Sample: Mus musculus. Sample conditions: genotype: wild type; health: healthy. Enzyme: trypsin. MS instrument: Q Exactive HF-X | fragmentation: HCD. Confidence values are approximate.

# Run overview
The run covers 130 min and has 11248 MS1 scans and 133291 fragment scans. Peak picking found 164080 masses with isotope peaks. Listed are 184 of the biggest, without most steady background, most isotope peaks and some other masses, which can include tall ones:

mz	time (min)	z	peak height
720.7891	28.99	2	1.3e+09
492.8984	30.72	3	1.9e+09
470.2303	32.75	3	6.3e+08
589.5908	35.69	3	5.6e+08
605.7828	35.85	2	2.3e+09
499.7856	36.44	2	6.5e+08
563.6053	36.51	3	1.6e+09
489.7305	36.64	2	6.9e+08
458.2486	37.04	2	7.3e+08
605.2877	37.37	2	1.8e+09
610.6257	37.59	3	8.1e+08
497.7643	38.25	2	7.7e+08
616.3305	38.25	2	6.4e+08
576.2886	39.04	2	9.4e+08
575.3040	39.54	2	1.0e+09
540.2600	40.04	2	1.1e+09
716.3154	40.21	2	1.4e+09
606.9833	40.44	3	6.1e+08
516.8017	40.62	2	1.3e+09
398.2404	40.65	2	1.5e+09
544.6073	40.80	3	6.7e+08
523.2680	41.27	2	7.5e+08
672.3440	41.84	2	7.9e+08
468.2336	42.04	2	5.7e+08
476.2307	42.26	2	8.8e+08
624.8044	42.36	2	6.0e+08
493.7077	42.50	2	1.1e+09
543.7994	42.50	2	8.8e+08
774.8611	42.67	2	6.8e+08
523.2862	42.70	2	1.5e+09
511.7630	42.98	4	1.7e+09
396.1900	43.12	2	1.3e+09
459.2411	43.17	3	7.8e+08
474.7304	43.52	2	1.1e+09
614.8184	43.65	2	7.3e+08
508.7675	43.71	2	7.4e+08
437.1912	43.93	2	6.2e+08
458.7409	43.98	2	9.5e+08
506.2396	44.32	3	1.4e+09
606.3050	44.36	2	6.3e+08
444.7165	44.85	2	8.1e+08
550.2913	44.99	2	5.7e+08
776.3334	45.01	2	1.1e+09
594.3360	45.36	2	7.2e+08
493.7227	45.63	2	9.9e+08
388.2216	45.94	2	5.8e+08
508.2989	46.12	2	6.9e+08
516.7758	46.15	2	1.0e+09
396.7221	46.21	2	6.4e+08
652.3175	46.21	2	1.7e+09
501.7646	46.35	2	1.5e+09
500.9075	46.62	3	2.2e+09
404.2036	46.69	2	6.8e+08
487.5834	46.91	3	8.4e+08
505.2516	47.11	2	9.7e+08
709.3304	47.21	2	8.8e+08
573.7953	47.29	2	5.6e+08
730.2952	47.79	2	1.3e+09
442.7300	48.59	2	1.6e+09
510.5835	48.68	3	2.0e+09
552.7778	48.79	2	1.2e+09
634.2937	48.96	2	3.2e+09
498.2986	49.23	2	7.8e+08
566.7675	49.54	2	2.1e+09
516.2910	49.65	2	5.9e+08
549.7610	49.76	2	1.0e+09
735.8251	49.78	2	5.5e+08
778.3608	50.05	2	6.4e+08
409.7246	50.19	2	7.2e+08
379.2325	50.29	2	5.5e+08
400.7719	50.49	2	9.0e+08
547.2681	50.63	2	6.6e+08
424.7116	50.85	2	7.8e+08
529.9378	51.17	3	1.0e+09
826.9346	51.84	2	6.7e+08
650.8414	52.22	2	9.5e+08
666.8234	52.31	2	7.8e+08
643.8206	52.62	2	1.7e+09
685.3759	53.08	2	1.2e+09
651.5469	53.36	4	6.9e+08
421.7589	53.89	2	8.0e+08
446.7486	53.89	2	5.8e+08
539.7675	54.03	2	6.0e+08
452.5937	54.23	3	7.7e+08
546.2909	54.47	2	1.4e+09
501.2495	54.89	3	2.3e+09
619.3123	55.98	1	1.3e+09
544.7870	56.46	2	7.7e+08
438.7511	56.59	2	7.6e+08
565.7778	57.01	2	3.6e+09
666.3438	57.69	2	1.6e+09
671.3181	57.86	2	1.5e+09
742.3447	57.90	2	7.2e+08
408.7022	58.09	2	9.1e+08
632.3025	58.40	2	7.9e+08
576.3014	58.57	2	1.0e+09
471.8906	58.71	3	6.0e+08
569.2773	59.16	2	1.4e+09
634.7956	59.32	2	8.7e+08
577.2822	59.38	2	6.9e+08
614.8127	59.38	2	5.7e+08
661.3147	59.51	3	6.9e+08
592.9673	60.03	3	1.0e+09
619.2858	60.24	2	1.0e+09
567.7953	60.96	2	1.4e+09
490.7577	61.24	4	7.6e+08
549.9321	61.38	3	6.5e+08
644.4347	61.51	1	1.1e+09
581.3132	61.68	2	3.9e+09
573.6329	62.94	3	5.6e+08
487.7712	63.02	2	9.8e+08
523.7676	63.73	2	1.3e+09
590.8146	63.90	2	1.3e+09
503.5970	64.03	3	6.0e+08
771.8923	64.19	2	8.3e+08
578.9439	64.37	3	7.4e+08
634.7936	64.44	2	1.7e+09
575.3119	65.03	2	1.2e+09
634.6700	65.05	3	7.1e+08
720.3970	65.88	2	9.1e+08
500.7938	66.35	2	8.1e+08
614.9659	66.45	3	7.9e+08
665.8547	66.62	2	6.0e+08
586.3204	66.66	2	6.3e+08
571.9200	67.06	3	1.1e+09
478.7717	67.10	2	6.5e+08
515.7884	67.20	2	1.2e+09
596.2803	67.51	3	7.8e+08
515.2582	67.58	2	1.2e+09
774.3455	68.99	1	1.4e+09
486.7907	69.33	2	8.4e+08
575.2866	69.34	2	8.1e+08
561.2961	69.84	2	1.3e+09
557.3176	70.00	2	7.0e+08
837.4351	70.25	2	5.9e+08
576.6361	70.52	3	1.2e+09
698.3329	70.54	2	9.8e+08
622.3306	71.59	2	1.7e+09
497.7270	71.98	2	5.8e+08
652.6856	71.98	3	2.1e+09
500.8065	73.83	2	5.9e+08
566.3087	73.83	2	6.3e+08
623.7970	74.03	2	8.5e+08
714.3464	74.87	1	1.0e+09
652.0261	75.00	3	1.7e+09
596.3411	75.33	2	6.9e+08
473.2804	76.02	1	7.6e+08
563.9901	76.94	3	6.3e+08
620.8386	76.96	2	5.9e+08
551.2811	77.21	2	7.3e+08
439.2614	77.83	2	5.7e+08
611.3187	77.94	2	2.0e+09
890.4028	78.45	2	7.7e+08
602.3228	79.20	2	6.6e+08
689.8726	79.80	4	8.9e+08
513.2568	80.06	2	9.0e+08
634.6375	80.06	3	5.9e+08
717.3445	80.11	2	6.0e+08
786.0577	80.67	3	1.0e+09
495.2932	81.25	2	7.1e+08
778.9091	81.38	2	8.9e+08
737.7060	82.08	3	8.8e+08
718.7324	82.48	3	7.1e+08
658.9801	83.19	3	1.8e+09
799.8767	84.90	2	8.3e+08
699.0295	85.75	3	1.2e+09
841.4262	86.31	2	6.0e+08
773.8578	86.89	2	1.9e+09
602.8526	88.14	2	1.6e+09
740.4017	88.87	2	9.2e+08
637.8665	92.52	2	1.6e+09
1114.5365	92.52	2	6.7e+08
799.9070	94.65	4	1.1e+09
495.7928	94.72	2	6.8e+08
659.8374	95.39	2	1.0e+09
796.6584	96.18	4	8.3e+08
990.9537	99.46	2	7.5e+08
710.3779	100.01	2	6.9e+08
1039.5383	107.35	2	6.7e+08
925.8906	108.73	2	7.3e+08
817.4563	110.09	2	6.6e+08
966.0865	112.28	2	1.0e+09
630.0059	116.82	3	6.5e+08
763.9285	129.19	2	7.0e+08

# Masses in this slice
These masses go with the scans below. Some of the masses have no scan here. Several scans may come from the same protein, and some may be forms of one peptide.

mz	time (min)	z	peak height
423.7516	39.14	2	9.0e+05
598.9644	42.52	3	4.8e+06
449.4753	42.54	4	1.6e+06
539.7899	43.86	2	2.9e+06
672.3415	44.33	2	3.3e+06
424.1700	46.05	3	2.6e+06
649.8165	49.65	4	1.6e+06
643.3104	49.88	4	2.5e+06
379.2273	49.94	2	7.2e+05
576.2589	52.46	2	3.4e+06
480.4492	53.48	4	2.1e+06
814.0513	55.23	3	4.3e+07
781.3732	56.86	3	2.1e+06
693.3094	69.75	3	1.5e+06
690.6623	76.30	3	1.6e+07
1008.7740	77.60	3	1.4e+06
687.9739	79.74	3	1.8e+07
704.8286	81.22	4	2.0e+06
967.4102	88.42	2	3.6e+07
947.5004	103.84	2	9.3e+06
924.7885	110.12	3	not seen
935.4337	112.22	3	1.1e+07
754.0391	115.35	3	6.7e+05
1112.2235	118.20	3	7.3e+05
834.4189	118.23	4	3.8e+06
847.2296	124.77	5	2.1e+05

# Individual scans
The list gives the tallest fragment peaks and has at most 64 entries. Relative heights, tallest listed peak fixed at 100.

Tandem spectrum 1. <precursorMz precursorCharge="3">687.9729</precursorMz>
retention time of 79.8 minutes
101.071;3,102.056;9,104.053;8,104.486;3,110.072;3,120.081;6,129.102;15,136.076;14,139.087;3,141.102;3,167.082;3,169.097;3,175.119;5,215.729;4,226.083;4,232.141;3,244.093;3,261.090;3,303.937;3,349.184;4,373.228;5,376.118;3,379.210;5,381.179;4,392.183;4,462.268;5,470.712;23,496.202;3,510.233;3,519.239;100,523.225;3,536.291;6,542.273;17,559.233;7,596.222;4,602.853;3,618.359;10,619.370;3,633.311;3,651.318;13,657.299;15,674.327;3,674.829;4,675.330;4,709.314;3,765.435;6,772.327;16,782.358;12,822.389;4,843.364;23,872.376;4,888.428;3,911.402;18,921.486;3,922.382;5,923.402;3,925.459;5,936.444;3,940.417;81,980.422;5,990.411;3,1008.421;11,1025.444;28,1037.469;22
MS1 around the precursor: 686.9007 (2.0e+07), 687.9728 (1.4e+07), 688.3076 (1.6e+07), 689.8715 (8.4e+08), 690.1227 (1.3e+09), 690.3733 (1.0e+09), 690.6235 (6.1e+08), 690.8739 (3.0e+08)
Likeliest peptide: KMLYDMENPPADDYFGR (0.99)
Peak labels: imm. E = 102.056; imm. M = 104.053; imm. F = 120.081; imm. Y = 136.076; int PA-CO = 141.102; int PA = 169.097; y1 = 175.119; int EN-H2O = 226.083; y2 = 232.141; int EN = 244.093; int ME = 261.090; b3 = 373.228; int DME = 376.118; y3 = 379.210; int PPAD = 381.179; int LYD = 392.183; y8^2 = 470.712; int PPADD = 496.202; y9-H2O^2 = 510.233; y9^2 = 519.239; int MLYD = 523.225; b4 = 536.291; y4 = 542.273; b5-H2O = 633.311; b5 = 651.318; y5 = 657.299; y6 = 772.327; b6 = 782.358; y7 = 843.364; b7 = 911.402; y8 = 940.417; b8-NH3 = 1008.421; b8 = 1025.444; y9 = 1037.469

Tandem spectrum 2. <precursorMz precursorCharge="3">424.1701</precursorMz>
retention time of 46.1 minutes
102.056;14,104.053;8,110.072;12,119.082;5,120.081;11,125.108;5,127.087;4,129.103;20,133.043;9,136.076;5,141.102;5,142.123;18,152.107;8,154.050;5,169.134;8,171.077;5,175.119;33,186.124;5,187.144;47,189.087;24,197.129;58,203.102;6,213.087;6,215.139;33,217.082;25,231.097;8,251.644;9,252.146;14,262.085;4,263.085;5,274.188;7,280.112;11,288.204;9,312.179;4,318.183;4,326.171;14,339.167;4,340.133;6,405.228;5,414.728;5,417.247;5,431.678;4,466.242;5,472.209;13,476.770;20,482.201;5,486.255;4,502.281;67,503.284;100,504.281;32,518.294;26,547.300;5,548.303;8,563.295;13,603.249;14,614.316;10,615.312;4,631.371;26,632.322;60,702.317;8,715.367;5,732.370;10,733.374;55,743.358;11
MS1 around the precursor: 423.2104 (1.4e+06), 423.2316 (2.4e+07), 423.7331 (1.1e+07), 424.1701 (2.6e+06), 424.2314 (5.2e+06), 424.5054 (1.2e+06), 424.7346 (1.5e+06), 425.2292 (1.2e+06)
Likeliest peptide: C[+57.0215]FTC[+57.0215]VMC[+57.0215]HR (0.90)
Peak labels: imm. M = 104.053; imm. H = 110.072; imm. F = 120.081; a1 = 133.043; y1 = 175.119; a2 = 280.112; y2 = 312.179; y6^2 = 431.678; y3 = 472.209; y7^2 = 482.201; y4 = 603.249; y5 = 702.317

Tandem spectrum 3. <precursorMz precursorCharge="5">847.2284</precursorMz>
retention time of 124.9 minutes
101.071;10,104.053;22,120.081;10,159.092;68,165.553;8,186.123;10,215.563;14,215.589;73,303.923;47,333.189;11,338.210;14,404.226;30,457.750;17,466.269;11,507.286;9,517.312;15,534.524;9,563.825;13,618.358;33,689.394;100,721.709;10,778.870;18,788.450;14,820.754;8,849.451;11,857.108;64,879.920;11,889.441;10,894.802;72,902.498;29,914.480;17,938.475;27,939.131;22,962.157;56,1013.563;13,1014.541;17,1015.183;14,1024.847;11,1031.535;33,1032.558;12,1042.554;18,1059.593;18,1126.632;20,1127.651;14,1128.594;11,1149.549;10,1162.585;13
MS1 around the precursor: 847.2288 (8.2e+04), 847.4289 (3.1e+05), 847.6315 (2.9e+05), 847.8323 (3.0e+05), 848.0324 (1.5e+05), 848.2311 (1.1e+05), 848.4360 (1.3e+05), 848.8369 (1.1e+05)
Likeliest peptide: TRVESVELVLPPHANHQGNTFGGQIMAWMENVATIAASR (0.90)
Peak labels: imm. Q = 101.071; imm. M = 104.053; imm. F = 120.081; imm. W = 159.092; y3 = 333.189; y4 = 404.226; b8^2 = 457.750; b9^2 = 507.286; y5 = 517.312; b10^2 = 563.825; y6 = 618.358; y7 = 689.394; y8 = 788.450; b24^3 = 857.108; b25^3 = 894.802; y9 = 902.498; b8 = 914.480; b26^3 = 938.475; b27^3 = 962.157; b9 = 1013.563; y10-NH3 = 1014.541; y10 = 1031.535; b10 = 1126.632; y11 = 1162.585

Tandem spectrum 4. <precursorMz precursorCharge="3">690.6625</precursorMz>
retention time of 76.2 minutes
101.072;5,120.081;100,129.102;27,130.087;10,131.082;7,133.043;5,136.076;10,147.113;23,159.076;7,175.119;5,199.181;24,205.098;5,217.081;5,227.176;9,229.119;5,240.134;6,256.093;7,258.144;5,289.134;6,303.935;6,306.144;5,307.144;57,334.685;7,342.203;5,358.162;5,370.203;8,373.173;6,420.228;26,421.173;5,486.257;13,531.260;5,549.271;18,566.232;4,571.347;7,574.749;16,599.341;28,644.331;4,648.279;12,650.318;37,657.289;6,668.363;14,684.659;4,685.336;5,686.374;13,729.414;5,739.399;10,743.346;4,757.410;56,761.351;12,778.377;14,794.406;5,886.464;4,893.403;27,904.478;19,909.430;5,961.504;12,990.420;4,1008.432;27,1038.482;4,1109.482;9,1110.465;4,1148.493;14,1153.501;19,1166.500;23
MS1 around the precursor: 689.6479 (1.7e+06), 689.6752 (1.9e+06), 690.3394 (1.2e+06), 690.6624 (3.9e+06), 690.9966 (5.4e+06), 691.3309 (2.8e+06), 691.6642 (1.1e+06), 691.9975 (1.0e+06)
Likeliest peptide: KEDLISAFGTDDQTEIC[+57.0215]K (0.99)
Peak labels: imm. Q = 101.072; imm. F = 120.081; y1-H2O = 129.102; y1-NH3 = 130.087; int SA-CO = 131.082; imm. C(cam) = 133.043; y1 = 147.113; int SA = 159.076; int FG = 205.098; int TD = 217.081; int DL = 229.119; b2-H2O = 240.134; b2 = 258.144; y2-H2O = 289.134; int SAF = 306.144; y2 = 307.144; b6-H2O^2 = 334.685; int EDL = 358.162; b7-H2O^2 = 370.203; b3 = 373.173; y3 = 420.228; int FGTD = 421.173; b4 = 486.257; y4-H2O = 531.260; y4 = 549.271; a5 = 571.347; y10-H2O^2 = 574.749; b5 = 599.341; y11-H2O^2 = 648.279; y5 = 650.318; y11^2 = 657.289; b6-H2O = 668.363; p-H2O^3 = 684.659; b6 = 686.374; a7 = 729.414; b7-H2O = 739.399; b7 = 757.410; b14^2 = 761.351; y6 = 778.377; b8-H2O = 886.464; y7 = 893.403; b8 = 904.478; b9 = 961.504; y8-H2O = 990.420; y8 = 1008.432; y9 = 1109.482; y10-H2O = 1148.493; y10 = 1166.500
Looks chimeric with: IIDEDFELTER, 2+, precursor 690.34. Ions: y1 = 175.119; b2 = 227.176; b3 = 342.203; y6 = 794.406; y7 = 909.430; y8 = 1038.482; y9 = 1153.501

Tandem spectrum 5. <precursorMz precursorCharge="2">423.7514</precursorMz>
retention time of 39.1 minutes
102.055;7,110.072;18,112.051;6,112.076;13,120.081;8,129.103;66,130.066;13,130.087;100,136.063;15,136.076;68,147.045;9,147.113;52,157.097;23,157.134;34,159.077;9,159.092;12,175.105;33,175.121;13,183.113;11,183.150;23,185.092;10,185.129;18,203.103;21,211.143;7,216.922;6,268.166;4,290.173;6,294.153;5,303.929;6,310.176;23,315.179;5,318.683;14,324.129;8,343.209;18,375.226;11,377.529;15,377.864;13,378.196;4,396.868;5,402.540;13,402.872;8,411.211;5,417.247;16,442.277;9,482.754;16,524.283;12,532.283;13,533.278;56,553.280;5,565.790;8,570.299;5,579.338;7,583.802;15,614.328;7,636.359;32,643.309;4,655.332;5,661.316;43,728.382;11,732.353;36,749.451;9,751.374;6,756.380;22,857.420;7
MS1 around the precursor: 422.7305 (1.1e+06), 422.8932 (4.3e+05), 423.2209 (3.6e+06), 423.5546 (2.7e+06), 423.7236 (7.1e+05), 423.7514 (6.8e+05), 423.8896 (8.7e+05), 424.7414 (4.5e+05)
Likeliest peptide: PLGHVPAR (0.85)
Peak labels: imm. H = 110.072; y1 = 175.121; a2 = 183.150; b2 = 211.143; b3 = 268.166; y5^2 = 290.173; y6^2 = 318.683; y3 = 343.209; y7^2 = 375.226; y4 = 442.277; y5 = 579.338; y6 = 636.359

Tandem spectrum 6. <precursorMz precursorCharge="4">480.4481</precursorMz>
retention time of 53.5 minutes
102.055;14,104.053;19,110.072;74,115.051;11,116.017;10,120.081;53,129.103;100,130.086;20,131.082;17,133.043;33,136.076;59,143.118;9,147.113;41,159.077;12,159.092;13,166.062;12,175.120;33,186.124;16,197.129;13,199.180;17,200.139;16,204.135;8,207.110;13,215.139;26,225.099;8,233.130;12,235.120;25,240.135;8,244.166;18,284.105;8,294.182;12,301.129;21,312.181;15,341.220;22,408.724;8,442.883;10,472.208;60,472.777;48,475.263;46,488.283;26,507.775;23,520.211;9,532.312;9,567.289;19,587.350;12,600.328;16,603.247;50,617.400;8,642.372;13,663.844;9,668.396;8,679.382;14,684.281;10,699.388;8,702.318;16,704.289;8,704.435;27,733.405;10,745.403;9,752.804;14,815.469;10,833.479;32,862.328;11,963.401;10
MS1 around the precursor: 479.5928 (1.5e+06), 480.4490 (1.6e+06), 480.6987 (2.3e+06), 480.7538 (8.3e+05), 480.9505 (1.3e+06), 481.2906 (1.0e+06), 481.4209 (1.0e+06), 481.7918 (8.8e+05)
Relative to scan 2, this peptide measures about 648.27 Da heavier. Shared peaks include scan 2's y1, y2, y3, y4 and y5.
Likeliest peptide: [+43.0058]-AYHPHC[+57.0215]FTC[+57.0215]VMC[+57.0215]HR (0.80)
Peak labels: imm. M = 104.053; imm. H = 110.072; b1 = 115.051; imm. F = 120.081; imm. C(cam) = 133.043; imm. Y = 136.076; y1 = 175.120; y2 = 312.181; y3 = 472.208; b8-H2O^2 = 520.211; y4 = 603.247; y5 = 702.318; y10^2 = 704.289; y11^2 = 752.804; y7 = 963.401

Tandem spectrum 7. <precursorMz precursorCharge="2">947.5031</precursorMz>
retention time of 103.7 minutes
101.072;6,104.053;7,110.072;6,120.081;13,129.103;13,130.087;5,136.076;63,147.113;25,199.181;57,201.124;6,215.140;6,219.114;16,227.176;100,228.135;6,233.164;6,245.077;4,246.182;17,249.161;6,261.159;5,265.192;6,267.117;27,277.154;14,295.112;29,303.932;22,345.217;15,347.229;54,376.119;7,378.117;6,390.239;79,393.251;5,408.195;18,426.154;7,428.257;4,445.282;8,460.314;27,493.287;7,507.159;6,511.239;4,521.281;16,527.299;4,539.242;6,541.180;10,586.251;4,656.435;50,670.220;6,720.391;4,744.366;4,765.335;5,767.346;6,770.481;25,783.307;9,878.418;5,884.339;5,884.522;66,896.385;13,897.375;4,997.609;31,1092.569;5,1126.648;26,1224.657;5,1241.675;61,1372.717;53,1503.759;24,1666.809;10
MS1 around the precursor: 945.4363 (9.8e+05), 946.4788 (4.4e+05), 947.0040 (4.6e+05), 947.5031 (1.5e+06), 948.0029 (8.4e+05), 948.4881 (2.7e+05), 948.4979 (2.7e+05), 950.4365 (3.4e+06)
Likeliest peptide: no peptide assigned

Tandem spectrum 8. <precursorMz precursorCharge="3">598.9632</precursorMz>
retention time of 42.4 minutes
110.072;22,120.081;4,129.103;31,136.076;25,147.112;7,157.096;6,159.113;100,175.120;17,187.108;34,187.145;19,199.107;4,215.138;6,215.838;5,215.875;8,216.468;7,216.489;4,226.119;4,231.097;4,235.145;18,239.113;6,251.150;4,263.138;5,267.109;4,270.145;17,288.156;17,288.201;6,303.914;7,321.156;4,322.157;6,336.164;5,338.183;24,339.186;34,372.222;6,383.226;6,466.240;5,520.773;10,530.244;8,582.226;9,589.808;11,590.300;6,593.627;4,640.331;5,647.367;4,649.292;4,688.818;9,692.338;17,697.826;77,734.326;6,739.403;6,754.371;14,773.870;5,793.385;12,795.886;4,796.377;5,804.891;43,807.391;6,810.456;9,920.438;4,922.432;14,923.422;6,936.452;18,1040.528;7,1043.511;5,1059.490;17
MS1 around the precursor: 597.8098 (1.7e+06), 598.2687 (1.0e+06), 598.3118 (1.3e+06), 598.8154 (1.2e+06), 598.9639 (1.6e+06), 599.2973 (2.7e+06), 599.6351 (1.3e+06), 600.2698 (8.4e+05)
Likeliest peptide: SVTLPTHHETPEYQR (0.98)
Peak labels: imm. H = 110.072; imm. Y = 136.076; a2 = 159.113; y1 = 175.120; b2 = 187.108; int TL-CO = 187.145; int PT = 199.107; int TL = 215.138; int ET = 231.097; int TH = 239.113; int HE = 267.109; b3-H2O = 270.145; b3 = 288.156; int PTH = 336.164; b4-H2O = 383.226; y3 = 466.240; y8^2 = 530.244; y10^2 = 649.292; y11-H2O^2 = 688.818; y5 = 692.338; y11^2 = 697.826; y12^2 = 754.371; y6 = 793.385; y13-H2O^2 = 795.886; y13-NH3^2 = 796.377; y13^2 = 804.891; y7 = 922.432; y8 = 1059.490

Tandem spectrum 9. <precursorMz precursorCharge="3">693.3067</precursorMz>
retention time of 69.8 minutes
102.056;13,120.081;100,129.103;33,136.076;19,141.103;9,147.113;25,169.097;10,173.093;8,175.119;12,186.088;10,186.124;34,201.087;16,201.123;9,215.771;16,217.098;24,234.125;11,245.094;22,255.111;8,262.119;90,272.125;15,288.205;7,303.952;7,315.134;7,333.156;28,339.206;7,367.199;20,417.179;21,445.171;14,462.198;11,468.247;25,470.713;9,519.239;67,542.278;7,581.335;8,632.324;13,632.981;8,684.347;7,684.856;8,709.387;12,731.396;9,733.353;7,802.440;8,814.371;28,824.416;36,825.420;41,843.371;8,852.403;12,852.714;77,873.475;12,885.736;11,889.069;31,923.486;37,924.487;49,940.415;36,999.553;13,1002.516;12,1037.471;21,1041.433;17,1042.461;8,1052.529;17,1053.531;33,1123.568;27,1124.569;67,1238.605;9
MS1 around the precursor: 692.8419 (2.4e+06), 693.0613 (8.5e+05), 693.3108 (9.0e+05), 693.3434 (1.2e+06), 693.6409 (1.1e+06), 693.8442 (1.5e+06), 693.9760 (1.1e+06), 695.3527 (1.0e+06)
Against scan 1, the neutral mass is about 16.00 Da heavier. Recurring here: that scan's y1, y4, y7, y8, y8^2, y9 and y9^2. Shifted by that mass: scan 1's b8 to 1041.433.
Likeliest peptide: KMLYDM[+15.9949]ENPPADDYFGR (0.65); KM[+15.9949]LYDMENPPADDYFGR (0.25)
Peak labels for the first candidate: imm. E = 102.056; imm. F = 120.081; imm. Y = 136.076; y1 = 175.119; y8-NH3^2 = 462.198; y8^2 = 470.713; y9^2 = 519.239; y4 = 542.278; y7 = 843.371; y8 = 940.415; y9 = 1037.471; b8 = 1041.433
Looks chimeric with: FNAEVDQITGYK, 2+, precursor 692.84. Ions: y1 = 147.113; b2 = 262.119; b3 = 333.156; y3 = 367.199; y4 = 468.247; y5 = 581.335; y6 = 709.387; y7 = 824.416; y8 = 923.486; y9 = 1052.529; y10 = 1123.568

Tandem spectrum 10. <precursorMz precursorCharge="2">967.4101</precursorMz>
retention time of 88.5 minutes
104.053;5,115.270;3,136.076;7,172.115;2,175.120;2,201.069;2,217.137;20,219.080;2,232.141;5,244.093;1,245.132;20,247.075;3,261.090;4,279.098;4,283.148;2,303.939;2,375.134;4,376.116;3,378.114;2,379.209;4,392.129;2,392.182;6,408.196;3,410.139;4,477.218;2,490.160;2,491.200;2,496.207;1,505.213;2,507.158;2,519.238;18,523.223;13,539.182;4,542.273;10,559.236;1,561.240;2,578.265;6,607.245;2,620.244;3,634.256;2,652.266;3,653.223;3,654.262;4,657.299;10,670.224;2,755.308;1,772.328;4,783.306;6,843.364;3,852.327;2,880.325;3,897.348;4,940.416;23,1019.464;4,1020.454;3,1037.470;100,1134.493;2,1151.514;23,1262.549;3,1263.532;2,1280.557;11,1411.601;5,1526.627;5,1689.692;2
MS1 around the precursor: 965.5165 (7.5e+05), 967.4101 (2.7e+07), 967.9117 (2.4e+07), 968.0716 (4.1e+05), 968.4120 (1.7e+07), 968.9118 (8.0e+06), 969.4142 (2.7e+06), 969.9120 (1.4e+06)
Against scan 1, the neutral mass is about 128.09 Da lighter. Shared peaks include scan 1's y3, y4, y5, y6, y7, y8, y9 and y9^2. Shifted by that mass: scan 1's b3 to 245.132 (b2 here), b4 to 408.196 (b3 here), b5 to 523.223 (b4 here), b6 to 654.262 (b5 here), b7 to 783.306 (b6 here).
Likeliest peptide: MLYDMENPPADDYFGR (0.99)
Peak labels: imm. M = 104.053; imm. Y = 136.076; y1 = 175.120; a2 = 217.137; int DM-CO = 219.080; y2 = 232.141; int EN = 244.093; b2 = 245.132; int DM = 247.075; int ME = 261.090; int YD = 279.098; int MEN = 375.134; int DME = 376.116; y3 = 379.209; int LYD = 392.182; b3 = 408.196; int YDM = 410.139; int DMEN = 490.160; int PPADD = 496.207; b4-H2O = 505.213; y9^2 = 519.238; b4 = 523.223; int YDME = 539.182; y4 = 542.273; b5 = 654.262; y5 = 657.299; a6 = 755.308; y6 = 772.328; b6 = 783.306; y7 = 843.364; b7-NH3 = 880.325; b7 = 897.348; y8 = 940.416; y9-H2O = 1019.464; y9 = 1037.470; y10-NH3 = 1134.493; y10 = 1151.514; y11-H2O = 1262.549; y11-NH3 = 1263.532; y11 = 1280.557; y12 = 1411.601; y13 = 1526.627; y14 = 1689.692

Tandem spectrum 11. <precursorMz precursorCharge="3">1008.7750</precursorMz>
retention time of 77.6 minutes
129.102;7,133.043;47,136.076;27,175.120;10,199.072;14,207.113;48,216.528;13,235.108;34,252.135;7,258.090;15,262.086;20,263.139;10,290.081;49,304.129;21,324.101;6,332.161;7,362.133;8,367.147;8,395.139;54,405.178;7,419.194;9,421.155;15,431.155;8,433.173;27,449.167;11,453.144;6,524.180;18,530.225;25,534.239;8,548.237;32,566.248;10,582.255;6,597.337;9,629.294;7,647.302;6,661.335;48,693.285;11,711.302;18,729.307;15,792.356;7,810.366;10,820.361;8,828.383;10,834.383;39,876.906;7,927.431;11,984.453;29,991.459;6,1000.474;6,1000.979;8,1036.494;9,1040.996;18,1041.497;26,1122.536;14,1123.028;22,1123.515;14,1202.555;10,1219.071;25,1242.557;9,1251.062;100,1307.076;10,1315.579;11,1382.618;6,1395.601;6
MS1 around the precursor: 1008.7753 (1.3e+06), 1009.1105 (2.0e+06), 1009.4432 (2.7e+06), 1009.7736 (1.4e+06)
Likeliest peptide: AYC[+57.0215]EPC[+57.0215]YINTLEQC[+57.0215]SVC[+57.0215]SKPIM[+15.9949]ER (0.98)
Peak labels: imm. C(cam) = 133.043; imm. Y = 136.076; y1 = 175.120; a2 = 207.113; b2 = 235.108; int PC[+57.0215] = 258.090; int C[+57.0215]E-CO = 262.086; int C[+57.0215]E = 290.081; int YC[+57.0215] = 324.101; a3 = 367.147; b3 = 395.139; int PC[+57.0215]Y = 421.155; int YC[+57.0215]E = 453.144; b4 = 524.180; int PC[+57.0215]YI = 534.239; y5-CH4SO = 597.337; y5 = 661.335; y13^2 = 820.361; y14^2 = 876.906; y15^2 = 927.431; y16^2 = 984.453; y8 = 1036.494; y17^2 = 1040.996; y17^2 iso1 = 1041.497; y18^2 = 1122.536; y18^2 iso1 = 1123.028; y19^2 = 1202.555; y20-CH4SO^2 = 1219.071; y20-NH3^2 = 1242.557; y20^2 = 1251.062; y21-NH3^2 = 1307.076; y21^2 = 1315.579; y11 = 1382.618; y22^2 = 1395.601

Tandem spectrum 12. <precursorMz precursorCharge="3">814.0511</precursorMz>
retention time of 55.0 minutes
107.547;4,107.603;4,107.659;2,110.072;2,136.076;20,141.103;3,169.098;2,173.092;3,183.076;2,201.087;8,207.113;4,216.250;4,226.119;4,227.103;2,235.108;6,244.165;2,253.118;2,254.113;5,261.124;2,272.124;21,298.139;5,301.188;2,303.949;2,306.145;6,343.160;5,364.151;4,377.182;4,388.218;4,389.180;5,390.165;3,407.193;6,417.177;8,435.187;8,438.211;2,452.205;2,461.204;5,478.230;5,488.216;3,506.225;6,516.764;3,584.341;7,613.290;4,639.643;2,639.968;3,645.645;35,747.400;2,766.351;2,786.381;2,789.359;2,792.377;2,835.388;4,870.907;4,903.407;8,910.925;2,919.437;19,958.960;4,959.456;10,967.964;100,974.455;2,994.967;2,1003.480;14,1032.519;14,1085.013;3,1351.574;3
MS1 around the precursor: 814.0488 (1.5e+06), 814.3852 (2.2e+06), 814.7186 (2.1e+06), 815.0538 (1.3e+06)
Likeliest peptide: EAAYAPPASGNQNHPGMYPVSGPK (0.99)
Peak labels: imm. H = 110.072; imm. Y = 136.076; int AP-CO = 141.103; int AP = 169.098; a2 = 173.092; b2-H2O = 183.076; b2 = 201.087; int AY-CO = 207.113; int AY = 235.108; y2 = 244.165; b3-H2O = 254.113; int YP = 261.124; b3 = 272.124; y3 = 301.188; int AAY = 306.145; int AAYA = 377.182; y4 = 388.218; a4 = 407.193; b4-H2O = 417.177; b4 = 435.187; a5 = 478.230; b5-H2O = 488.216; b5 = 506.225; y10^2 = 516.764; y6 = 584.341; y7 = 747.400; y16^2 = 835.388; y17^2 = 870.907; y18-NH3^2 = 910.925; y18^2 = 919.437; y19-H2O^2 = 958.960; y19-NH3^2 = 959.456; y19^2 = 967.964; y20-NH3^2 = 994.967; y20^2 = 1003.480; y10 = 1032.519; y21^2 = 1085.013

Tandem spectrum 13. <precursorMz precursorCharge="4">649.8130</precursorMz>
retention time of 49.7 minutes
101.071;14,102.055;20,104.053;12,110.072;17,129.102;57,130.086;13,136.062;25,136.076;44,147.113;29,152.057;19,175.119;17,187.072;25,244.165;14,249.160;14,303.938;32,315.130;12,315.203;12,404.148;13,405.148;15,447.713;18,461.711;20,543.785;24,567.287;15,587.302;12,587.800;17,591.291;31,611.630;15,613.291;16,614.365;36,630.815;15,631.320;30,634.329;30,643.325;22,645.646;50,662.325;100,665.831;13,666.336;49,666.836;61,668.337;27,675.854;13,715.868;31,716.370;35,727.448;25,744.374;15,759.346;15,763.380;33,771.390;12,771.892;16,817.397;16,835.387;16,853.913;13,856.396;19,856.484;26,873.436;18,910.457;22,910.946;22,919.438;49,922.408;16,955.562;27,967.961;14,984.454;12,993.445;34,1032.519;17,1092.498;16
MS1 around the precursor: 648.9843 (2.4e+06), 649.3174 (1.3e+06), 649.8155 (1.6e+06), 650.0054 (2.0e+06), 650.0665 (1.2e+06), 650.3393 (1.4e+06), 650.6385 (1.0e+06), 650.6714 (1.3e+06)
Relative to scan 12, this peptide measures about 156.09 Da heavier. Shared peaks include scan 12's y2, y10, y16^2, y18^2 and y19^2. Shifted by that mass: that scan's b4 to 591.291 (b5 here), b5 to 662.325 (b6 here).
Likeliest peptide: REAAYAPPASGNQNHPGMYPVSGPK (0.90)
Peak labels: imm. Q = 101.071; imm. E = 102.055; imm. M = 104.053; imm. H = 110.072; y1-H2O = 129.102; y1-NH3 = 130.086; imm. Y = 136.076; y1 = 147.113; y2 = 244.165; b5 = 591.291; y18^3 = 613.291; a6 = 634.329; y19^3 = 645.646; b6 = 662.325; y16^2 = 835.387; y18^2 = 919.438; y19^2 = 967.961; y10 = 1032.519
Looks chimeric with: KLENC[+57.0215]NYAVELGKNPAK, 3+, precursor 650.01. Ions: y3 = 315.203; y6 = 614.365; y7 = 727.448; b6 = 759.346; y8 = 856.484; b7 = 922.408; y9 = 955.562; b8 = 993.445

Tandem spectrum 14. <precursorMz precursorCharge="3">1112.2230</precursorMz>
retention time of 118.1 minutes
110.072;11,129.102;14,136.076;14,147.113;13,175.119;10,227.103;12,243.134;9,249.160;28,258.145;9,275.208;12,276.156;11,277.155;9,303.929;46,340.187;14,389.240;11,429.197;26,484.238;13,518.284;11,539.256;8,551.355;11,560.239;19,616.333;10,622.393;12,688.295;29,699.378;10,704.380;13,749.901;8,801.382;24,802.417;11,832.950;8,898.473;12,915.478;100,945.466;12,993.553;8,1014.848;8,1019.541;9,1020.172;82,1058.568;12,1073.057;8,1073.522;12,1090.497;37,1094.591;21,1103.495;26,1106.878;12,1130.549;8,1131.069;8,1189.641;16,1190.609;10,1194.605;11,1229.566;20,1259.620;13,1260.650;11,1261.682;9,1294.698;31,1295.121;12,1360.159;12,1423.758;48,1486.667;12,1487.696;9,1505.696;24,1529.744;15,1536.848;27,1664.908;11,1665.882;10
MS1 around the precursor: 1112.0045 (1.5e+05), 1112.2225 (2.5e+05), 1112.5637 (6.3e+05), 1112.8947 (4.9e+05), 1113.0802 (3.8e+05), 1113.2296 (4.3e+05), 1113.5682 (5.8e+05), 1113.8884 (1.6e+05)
Likeliest peptide: YLPELMAEKDSLDPSFTHAMQLLSVEIEK (0.99)
Peak labels: imm. H = 110.072; y1-H2O = 129.102; imm. Y = 136.076; y1 = 147.113; a2 = 249.160; y2-H2O = 258.145; y2 = 276.156; b2 = 277.155; int LPE = 340.187; y3 = 389.240; y4 = 518.284; b5 = 616.333; y12^2 = 699.378; y6 = 704.380; y13^2 = 749.901; y16^2 = 915.478; y27^3 = 1020.172; y19^2 = 1073.057; b19^2 = 1073.522; y20^2 = 1130.549; y10 = 1189.641; y21^2 = 1194.605; b22^2 = 1259.620; y24^2 = 1360.159; b13-H2O = 1487.696; b13 = 1505.696; y27^2 = 1529.744
Looks chimeric with: ADLEMQIESLTEELAYLKK, 2+, precursor 1112.58. Ions: y2 = 275.208; b4 = 429.197; y4 = 551.355; b5 = 560.239; y5 = 622.393; b6 = 688.295; b7 = 801.382; y13 = 1536.848; y14 = 1664.908

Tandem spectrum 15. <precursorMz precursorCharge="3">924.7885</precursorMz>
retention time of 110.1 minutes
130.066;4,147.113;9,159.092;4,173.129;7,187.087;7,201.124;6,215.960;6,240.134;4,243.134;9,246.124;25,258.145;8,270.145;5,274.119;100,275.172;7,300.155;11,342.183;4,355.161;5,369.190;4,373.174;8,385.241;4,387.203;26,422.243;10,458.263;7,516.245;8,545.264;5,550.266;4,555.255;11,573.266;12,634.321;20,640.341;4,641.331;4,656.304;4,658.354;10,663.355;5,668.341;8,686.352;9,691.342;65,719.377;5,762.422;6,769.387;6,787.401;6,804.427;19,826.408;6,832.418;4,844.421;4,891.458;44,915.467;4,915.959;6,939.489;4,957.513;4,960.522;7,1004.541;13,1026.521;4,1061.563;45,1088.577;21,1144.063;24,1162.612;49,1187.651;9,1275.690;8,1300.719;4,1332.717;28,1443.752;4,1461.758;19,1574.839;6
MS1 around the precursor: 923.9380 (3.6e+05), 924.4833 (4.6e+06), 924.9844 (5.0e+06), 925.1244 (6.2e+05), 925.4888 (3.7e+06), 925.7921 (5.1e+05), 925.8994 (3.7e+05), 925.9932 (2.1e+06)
Likeliest peptide: SLDGIPFTVDAC[+57.0215]GLIHC[+57.0215]IEDFHKK (0.60)
Peak labels: y1 = 147.113; a2 = 173.129; b2 = 201.124; b4-H2O = 355.161; b4 = 373.174; y19^2 = 1144.063
Looks chimeric with: SWIEGLTGLSIGPDFQK, 2+, precursor 924.49. Ions: b2 = 274.119; y2 = 275.172; b3 = 387.203; b4 = 516.245; b5 = 573.266; y5 = 634.321; b6 = 686.352; y6 = 691.342; b7 = 787.401; y7 = 804.427; b8 = 844.421; y8 = 891.458; y9 = 1004.541; y10 = 1061.563; y11 = 1162.612; y12 = 1275.690; y13 = 1332.717; y14 = 1461.758; y15 = 1574.839

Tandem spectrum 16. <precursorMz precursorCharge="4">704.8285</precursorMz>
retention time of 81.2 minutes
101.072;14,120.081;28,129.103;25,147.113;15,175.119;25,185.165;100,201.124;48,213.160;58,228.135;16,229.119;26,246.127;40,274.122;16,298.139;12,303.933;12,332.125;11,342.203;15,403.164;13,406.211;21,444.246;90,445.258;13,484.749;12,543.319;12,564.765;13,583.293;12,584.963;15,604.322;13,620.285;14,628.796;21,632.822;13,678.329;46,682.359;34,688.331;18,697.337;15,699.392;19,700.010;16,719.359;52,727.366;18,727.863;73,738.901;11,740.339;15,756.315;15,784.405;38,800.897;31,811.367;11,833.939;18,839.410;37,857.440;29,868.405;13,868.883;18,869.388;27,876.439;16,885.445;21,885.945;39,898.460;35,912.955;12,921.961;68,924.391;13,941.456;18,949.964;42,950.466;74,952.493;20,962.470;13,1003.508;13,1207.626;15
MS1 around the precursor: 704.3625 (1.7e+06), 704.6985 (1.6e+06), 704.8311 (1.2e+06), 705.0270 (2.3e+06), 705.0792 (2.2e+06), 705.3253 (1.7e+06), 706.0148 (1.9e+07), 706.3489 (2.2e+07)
Likeliest peptide: DLLTHC[+57.0215]VIQDDLDKDC[+57.0215]SNMVPAEK (0.90)
Peak labels: imm. Q = 101.072; y1-H2O = 129.103; y1 = 147.113; a2 = 201.124; b2 = 229.119; b3 = 342.203; y4 = 444.246; y5 = 543.319; b6 = 740.339; y14^2 = 811.367; b7 = 839.410; y15^2 = 868.883; y15^2 iso1 = 869.388; y16-NH3^2 = 924.391; b8 = 952.493

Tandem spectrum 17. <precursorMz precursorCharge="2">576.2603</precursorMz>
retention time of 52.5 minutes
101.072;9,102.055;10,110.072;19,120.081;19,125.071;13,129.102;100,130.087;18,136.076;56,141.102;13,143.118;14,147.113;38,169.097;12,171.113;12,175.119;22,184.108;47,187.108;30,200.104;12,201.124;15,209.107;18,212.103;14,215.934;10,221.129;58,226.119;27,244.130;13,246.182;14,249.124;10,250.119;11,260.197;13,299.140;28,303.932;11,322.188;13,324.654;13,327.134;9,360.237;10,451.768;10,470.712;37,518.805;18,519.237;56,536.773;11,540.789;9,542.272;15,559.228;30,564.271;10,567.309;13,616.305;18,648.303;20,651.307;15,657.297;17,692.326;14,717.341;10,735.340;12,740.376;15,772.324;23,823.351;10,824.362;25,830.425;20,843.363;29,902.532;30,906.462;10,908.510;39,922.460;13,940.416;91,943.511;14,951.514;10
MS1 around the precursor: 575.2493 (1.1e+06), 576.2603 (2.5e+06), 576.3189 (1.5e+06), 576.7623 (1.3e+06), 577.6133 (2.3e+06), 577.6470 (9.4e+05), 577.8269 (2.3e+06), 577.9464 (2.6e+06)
Against scan 10, this peptide measures about 782.30 Da lighter. The peaks in common include that scan's y1, y4, y5, y6, y7, y8 and y9^2.
Likeliest peptide: NPPADDYFGR (0.99)
Peak labels: imm. F = 120.081; imm. Y = 136.076; y1 = 175.119; a2 = 184.108; b2 = 212.103; y8^2 = 470.712; y9^2 = 519.237; y4 = 542.272; y5 = 657.297; y6 = 772.324; y7 = 843.363; y8 = 940.416

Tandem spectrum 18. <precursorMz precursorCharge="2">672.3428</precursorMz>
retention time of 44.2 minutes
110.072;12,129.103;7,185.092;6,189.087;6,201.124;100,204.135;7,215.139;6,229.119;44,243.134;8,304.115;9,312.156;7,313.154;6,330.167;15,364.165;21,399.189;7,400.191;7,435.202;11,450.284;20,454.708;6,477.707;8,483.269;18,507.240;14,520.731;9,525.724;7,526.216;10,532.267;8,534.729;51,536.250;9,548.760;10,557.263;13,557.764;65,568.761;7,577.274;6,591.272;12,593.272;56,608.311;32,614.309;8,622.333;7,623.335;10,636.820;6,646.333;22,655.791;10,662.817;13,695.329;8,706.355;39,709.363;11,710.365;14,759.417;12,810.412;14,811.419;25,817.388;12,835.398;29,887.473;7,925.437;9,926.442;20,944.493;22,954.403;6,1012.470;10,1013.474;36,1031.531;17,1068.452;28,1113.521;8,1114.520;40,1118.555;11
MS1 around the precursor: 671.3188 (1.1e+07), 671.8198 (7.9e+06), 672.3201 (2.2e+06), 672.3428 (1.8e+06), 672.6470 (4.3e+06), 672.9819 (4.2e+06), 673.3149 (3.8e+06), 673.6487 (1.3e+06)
Likeliest peptide: AGPSSGQIYGPGPR (0.90)
Peak labels: b4 = 313.154; y5 = 483.269; y12^2 = 608.311; y13^2 = 636.820; y6 = 646.333; y7 = 759.417; y8 = 887.473; y9 = 944.493; y10 = 1031.531; y11 = 1118.555

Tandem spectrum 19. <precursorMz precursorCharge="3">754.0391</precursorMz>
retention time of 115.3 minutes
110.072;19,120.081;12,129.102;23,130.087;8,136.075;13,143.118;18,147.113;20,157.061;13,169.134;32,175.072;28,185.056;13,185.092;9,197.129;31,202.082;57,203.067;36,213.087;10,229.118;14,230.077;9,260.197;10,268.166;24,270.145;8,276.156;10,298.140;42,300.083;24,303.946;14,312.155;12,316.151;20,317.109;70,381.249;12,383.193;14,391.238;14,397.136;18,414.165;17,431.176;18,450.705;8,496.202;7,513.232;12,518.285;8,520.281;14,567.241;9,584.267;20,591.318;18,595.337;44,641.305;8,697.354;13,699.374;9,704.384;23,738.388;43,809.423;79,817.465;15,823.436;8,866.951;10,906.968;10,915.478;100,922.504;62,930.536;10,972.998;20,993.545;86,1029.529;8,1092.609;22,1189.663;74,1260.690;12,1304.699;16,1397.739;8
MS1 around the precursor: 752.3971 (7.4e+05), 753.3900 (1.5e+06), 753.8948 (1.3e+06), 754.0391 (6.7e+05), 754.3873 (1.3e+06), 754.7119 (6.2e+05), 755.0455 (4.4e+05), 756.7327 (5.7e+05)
Relative to scan 14, this peptide measures about 1074.55 Da lighter. Shared peaks include scan 14's y1, y2, y4, y6, y10, y12^2 and y16^2.
Likeliest peptide: DSLDPSFTHAMQLLSVEIEK (0.90)
Peak labels: imm. H = 110.072; imm. F = 120.081; y1-H2O = 129.102; y1-NH3 = 130.087; y1 = 147.113; a2 = 175.072; b2-H2O = 185.056; b2 = 203.067; y2 = 276.156; b3-H2O = 298.140; b3 = 316.151; b4 = 431.176; y4 = 518.285; y10^2 = 595.337; int PSFTHA = 641.305; y12^2 = 699.374; y6 = 704.384; y7 = 817.465; y14^2 = 823.436; y15^2 = 866.951; y16-NH3^2 = 906.968; y16^2 = 915.478; y8 = 930.536; y17^2 = 972.998; y18^2 = 1029.529; y10 = 1189.663; y11 = 1260.690; y12 = 1397.739

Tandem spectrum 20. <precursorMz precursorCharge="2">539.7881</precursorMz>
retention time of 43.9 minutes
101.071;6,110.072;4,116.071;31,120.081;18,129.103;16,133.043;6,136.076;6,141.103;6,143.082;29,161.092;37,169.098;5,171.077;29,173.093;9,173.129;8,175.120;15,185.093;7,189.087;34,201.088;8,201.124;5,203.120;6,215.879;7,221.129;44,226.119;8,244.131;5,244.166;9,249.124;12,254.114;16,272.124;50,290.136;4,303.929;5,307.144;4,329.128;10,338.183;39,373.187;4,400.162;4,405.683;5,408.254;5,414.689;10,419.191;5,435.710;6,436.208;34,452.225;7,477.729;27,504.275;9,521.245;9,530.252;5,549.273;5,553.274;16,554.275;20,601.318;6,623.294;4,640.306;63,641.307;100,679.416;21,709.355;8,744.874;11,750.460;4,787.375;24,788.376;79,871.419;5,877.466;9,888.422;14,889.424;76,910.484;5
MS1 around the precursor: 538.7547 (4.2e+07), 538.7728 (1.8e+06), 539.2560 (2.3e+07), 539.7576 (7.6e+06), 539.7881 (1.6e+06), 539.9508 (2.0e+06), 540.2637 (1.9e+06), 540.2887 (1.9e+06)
Likeliest peptide: APC[+57.0215]APPLQPK (0.65)
Peak labels: imm. Q = 101.071; y1-H2O = 129.103; imm. C(cam) = 133.043; a2 = 141.103; b2 = 169.098; y2 = 244.166; b3 = 329.128; b4 = 400.162; y9^2 = 504.275; y6 = 679.416; y7 = 750.460; y8 = 910.484

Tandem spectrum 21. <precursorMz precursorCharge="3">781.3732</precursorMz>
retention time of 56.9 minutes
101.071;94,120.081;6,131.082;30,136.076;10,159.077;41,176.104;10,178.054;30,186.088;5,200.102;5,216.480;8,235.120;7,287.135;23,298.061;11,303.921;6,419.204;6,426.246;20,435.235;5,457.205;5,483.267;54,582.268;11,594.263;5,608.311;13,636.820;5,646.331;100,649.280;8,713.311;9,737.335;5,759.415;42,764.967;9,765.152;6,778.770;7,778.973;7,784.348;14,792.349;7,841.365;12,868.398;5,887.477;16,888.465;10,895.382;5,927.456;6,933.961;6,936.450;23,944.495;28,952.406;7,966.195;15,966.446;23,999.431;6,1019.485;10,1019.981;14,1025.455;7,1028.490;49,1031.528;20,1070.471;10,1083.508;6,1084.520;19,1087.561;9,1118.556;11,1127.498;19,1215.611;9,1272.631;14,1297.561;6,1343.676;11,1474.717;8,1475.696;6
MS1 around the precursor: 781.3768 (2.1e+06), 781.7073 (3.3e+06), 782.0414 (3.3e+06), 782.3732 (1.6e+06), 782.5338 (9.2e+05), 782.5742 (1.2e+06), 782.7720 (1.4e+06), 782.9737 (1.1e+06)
Compared with scan 18, this peptide measures about 998.43 Da heavier. The peaks in common include scan 18's y6, y7, y8, y9, y10, y11, y12^2 and y13^2.
Likeliest peptide: SAQPSPHYMAGPSSGQIYGPGPR (0.99)
Peak labels: imm. Q = 101.071; a2 = 131.082; imm. Y = 136.076; b2 = 159.077; int GQ = 186.088; int AQ = 200.102; int PH = 235.120; b3 = 287.135; int PSPH = 419.204; y4 = 426.246; int PSSGQ = 457.205; y5 = 483.267; int PSPHY = 582.268; y12^2 = 608.311; y13^2 = 636.820; y6 = 646.331; int PSPHYM = 713.311; y7 = 759.415; b16^2 = 792.349; b8 = 868.398; y8 = 887.477; y18^2 = 936.450; y9 = 944.495; b9 = 999.431; y20-H2O^2 = 1019.485; y20-NH3^2 = 1019.981; y20^2 = 1028.490; y10 = 1031.528; b10 = 1070.471; y21-H2O^2 = 1083.508; y11 = 1118.556; b11 = 1127.498; y12 = 1215.611; y13 = 1272.631; y14 = 1343.676; y15 = 1474.717

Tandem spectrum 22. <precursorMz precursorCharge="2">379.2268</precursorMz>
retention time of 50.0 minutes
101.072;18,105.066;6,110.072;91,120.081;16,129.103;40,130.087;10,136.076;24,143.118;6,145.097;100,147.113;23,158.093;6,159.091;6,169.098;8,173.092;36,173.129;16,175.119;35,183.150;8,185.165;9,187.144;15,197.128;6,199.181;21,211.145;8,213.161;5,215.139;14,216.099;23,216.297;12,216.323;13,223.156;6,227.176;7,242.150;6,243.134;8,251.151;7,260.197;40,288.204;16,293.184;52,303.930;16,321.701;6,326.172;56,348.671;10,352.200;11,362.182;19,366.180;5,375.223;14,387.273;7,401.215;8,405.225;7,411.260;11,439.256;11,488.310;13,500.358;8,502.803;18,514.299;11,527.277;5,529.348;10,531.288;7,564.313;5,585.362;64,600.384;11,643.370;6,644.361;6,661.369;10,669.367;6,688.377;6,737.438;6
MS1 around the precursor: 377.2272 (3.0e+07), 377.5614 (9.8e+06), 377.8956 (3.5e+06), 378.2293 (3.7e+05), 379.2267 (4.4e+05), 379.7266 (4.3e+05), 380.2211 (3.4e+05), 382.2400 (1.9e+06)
Likeliest peptide: TAPLDLK (0.99)
Peak labels: y1-H2O = 129.103; y1-NH3 = 130.087; a2 = 145.097; y1 = 147.113; b2 = 173.092; a3 = 242.150; y2 = 260.197; y5^2 = 293.184; int PLD = 326.172; y3 = 375.223; int PLDL = 439.256; y4 = 488.310; y5 = 585.362

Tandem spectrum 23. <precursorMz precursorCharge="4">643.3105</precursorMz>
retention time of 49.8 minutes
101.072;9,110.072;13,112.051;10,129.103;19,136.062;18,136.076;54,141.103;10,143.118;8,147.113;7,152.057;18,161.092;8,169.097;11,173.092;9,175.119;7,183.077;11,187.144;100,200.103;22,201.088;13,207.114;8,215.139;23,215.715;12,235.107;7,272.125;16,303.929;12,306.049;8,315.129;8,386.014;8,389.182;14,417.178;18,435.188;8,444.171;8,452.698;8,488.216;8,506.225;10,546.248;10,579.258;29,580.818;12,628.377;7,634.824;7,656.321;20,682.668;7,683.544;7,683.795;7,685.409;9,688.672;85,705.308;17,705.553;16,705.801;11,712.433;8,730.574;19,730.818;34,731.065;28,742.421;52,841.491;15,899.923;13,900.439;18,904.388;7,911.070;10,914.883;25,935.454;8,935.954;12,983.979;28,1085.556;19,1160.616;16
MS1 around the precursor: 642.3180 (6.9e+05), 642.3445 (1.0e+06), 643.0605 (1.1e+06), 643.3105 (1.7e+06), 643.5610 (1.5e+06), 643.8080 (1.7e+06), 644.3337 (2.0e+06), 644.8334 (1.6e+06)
Likeliest peptide: EAAYAPPASGN[+0.9840]QNHPGMYPVSGPKK as its M+1 isotope (0.40); EAAYAPPASGNQN[+0.9840]HPGMYPVSGPKK as its M+1 isotope (0.35); EAAYAPPASGNQ[+0.9840]NHPGMYPVSGPKK as its M+1 isotope (0.10)
Peak labels for the first candidate: imm. Q = 101.072; imm. H = 110.072; y1-H2O = 129.103; imm. Y = 136.076; y1 = 147.113; a2 = 173.092; b2-H2O = 183.077; b2 = 201.088; b3 = 272.125; b4-H2O = 417.178; b4 = 435.188; b5-H2O = 488.216; b5 = 506.225; y11^2 = 580.818; y19^3 = 656.321; y20^3 = 688.672; b14^2 = 705.308; y7 = 712.433; y17^2 = 899.923; y18^2 = 935.454; y18^2 iso1 = 935.954; y19^2 = 983.979; y11 = 1160.616

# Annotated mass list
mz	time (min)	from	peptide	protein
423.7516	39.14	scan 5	PLGHVPAR	Lpp
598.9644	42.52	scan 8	SVTLPTHHETPEYQR	Acot11
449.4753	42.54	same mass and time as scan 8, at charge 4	SVTLPTHHETPEYQR	Acot11
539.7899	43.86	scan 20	APC[+57.0215]APPLQPK (uncertain)	Lpp, if the peptide is right
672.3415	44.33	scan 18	AGPSSGQIYGPGPR	Lpp
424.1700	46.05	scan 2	C[+57.0215]FTC[+57.0215]VMC[+57.0215]HR	Lpp
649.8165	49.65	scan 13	REAAYAPPASGNQNHPGMYPVSGPK	Lpp
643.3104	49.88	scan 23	EAAYAPPASGN[+0.9840]QNHPGMYPVSGPKK as its M+1 isotope (uncertain)	Lpp
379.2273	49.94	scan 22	TAPLDLK	Hnmt
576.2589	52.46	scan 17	NPPADDYFGR	Lpp
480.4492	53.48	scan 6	[+43.0058]-AYHPHC[+57.0215]FTC[+57.0215]VMC[+57.0215]HR (uncertain)	Lpp, if the peptide is right
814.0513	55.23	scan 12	EAAYAPPASGNQNHPGMYPVSGPK	Lpp
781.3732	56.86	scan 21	SAQPSPHYMAGPSSGQIYGPGPR	Lpp
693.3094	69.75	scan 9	KMLYDM[+15.9949]ENPPADDYFGR (site uncertain)	Lpp
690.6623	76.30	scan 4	KEDLISAFGTDDQTEIC[+57.0215]K	Sbds
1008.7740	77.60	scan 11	AYC[+57.0215]EPC[+57.0215]YINTLEQC[+57.0215]SVC[+57.0215]SKPIM[+15.9949]ER	Lpp
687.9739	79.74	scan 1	KMLYDMENPPADDYFGR	Lpp
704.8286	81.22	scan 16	DLLTHC[+57.0215]VIQDDLDKDC[+57.0215]SNMVPAEK	Acot11
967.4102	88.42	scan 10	MLYDMENPPADDYFGR	Lpp
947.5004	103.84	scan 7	unassigned	-
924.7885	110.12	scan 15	SLDGIPFTVDAC[+57.0215]GLIHC[+57.0215]IEDFHKK (uncertain)	Lpp, if the peptide is right
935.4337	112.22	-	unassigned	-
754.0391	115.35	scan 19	DSLDPSFTHAMQLLSVEIEK	Khdrbs1
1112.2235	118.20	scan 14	YLPELMAEKDSLDPSFTHAMQLLSVEIEK	Khdrbs1
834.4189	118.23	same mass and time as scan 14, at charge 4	YLPELMAEKDSLDPSFTHAMQLLSVEIEK	Khdrbs1
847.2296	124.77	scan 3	TRVESVELVLPPHANHQGNTFGGQIMAWMENVATIAASR	Acot11

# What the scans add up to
- Scans 1, 2, 5, 9, 10, 11, 12, 13, 17, 18, 21 and 23: 11 peptides of Lipoma-preferred partner homolog (Lpp, Q8BFW7). These scans cover residues 15-22, 228-250, 329-354, 400-416, 464-487 and 500-508 of its 613 residues. Scans 6, 15 and 20 may belong here too.
- Scans 3, 8 and 16: 3 peptides of Acyl-coenzyme A thioesterase 11 (Acot11, Q8VHQ9). These scans cover residues 195-257 and 510-524 of its 594 residues.
- Scans 14 and 19: 2 peptides of KH domain-containing, RNA-binding, signal transduction-associated protein 1 (Khdrbs1, Q60749). These scans cover residues 103-131 of its 443 residues.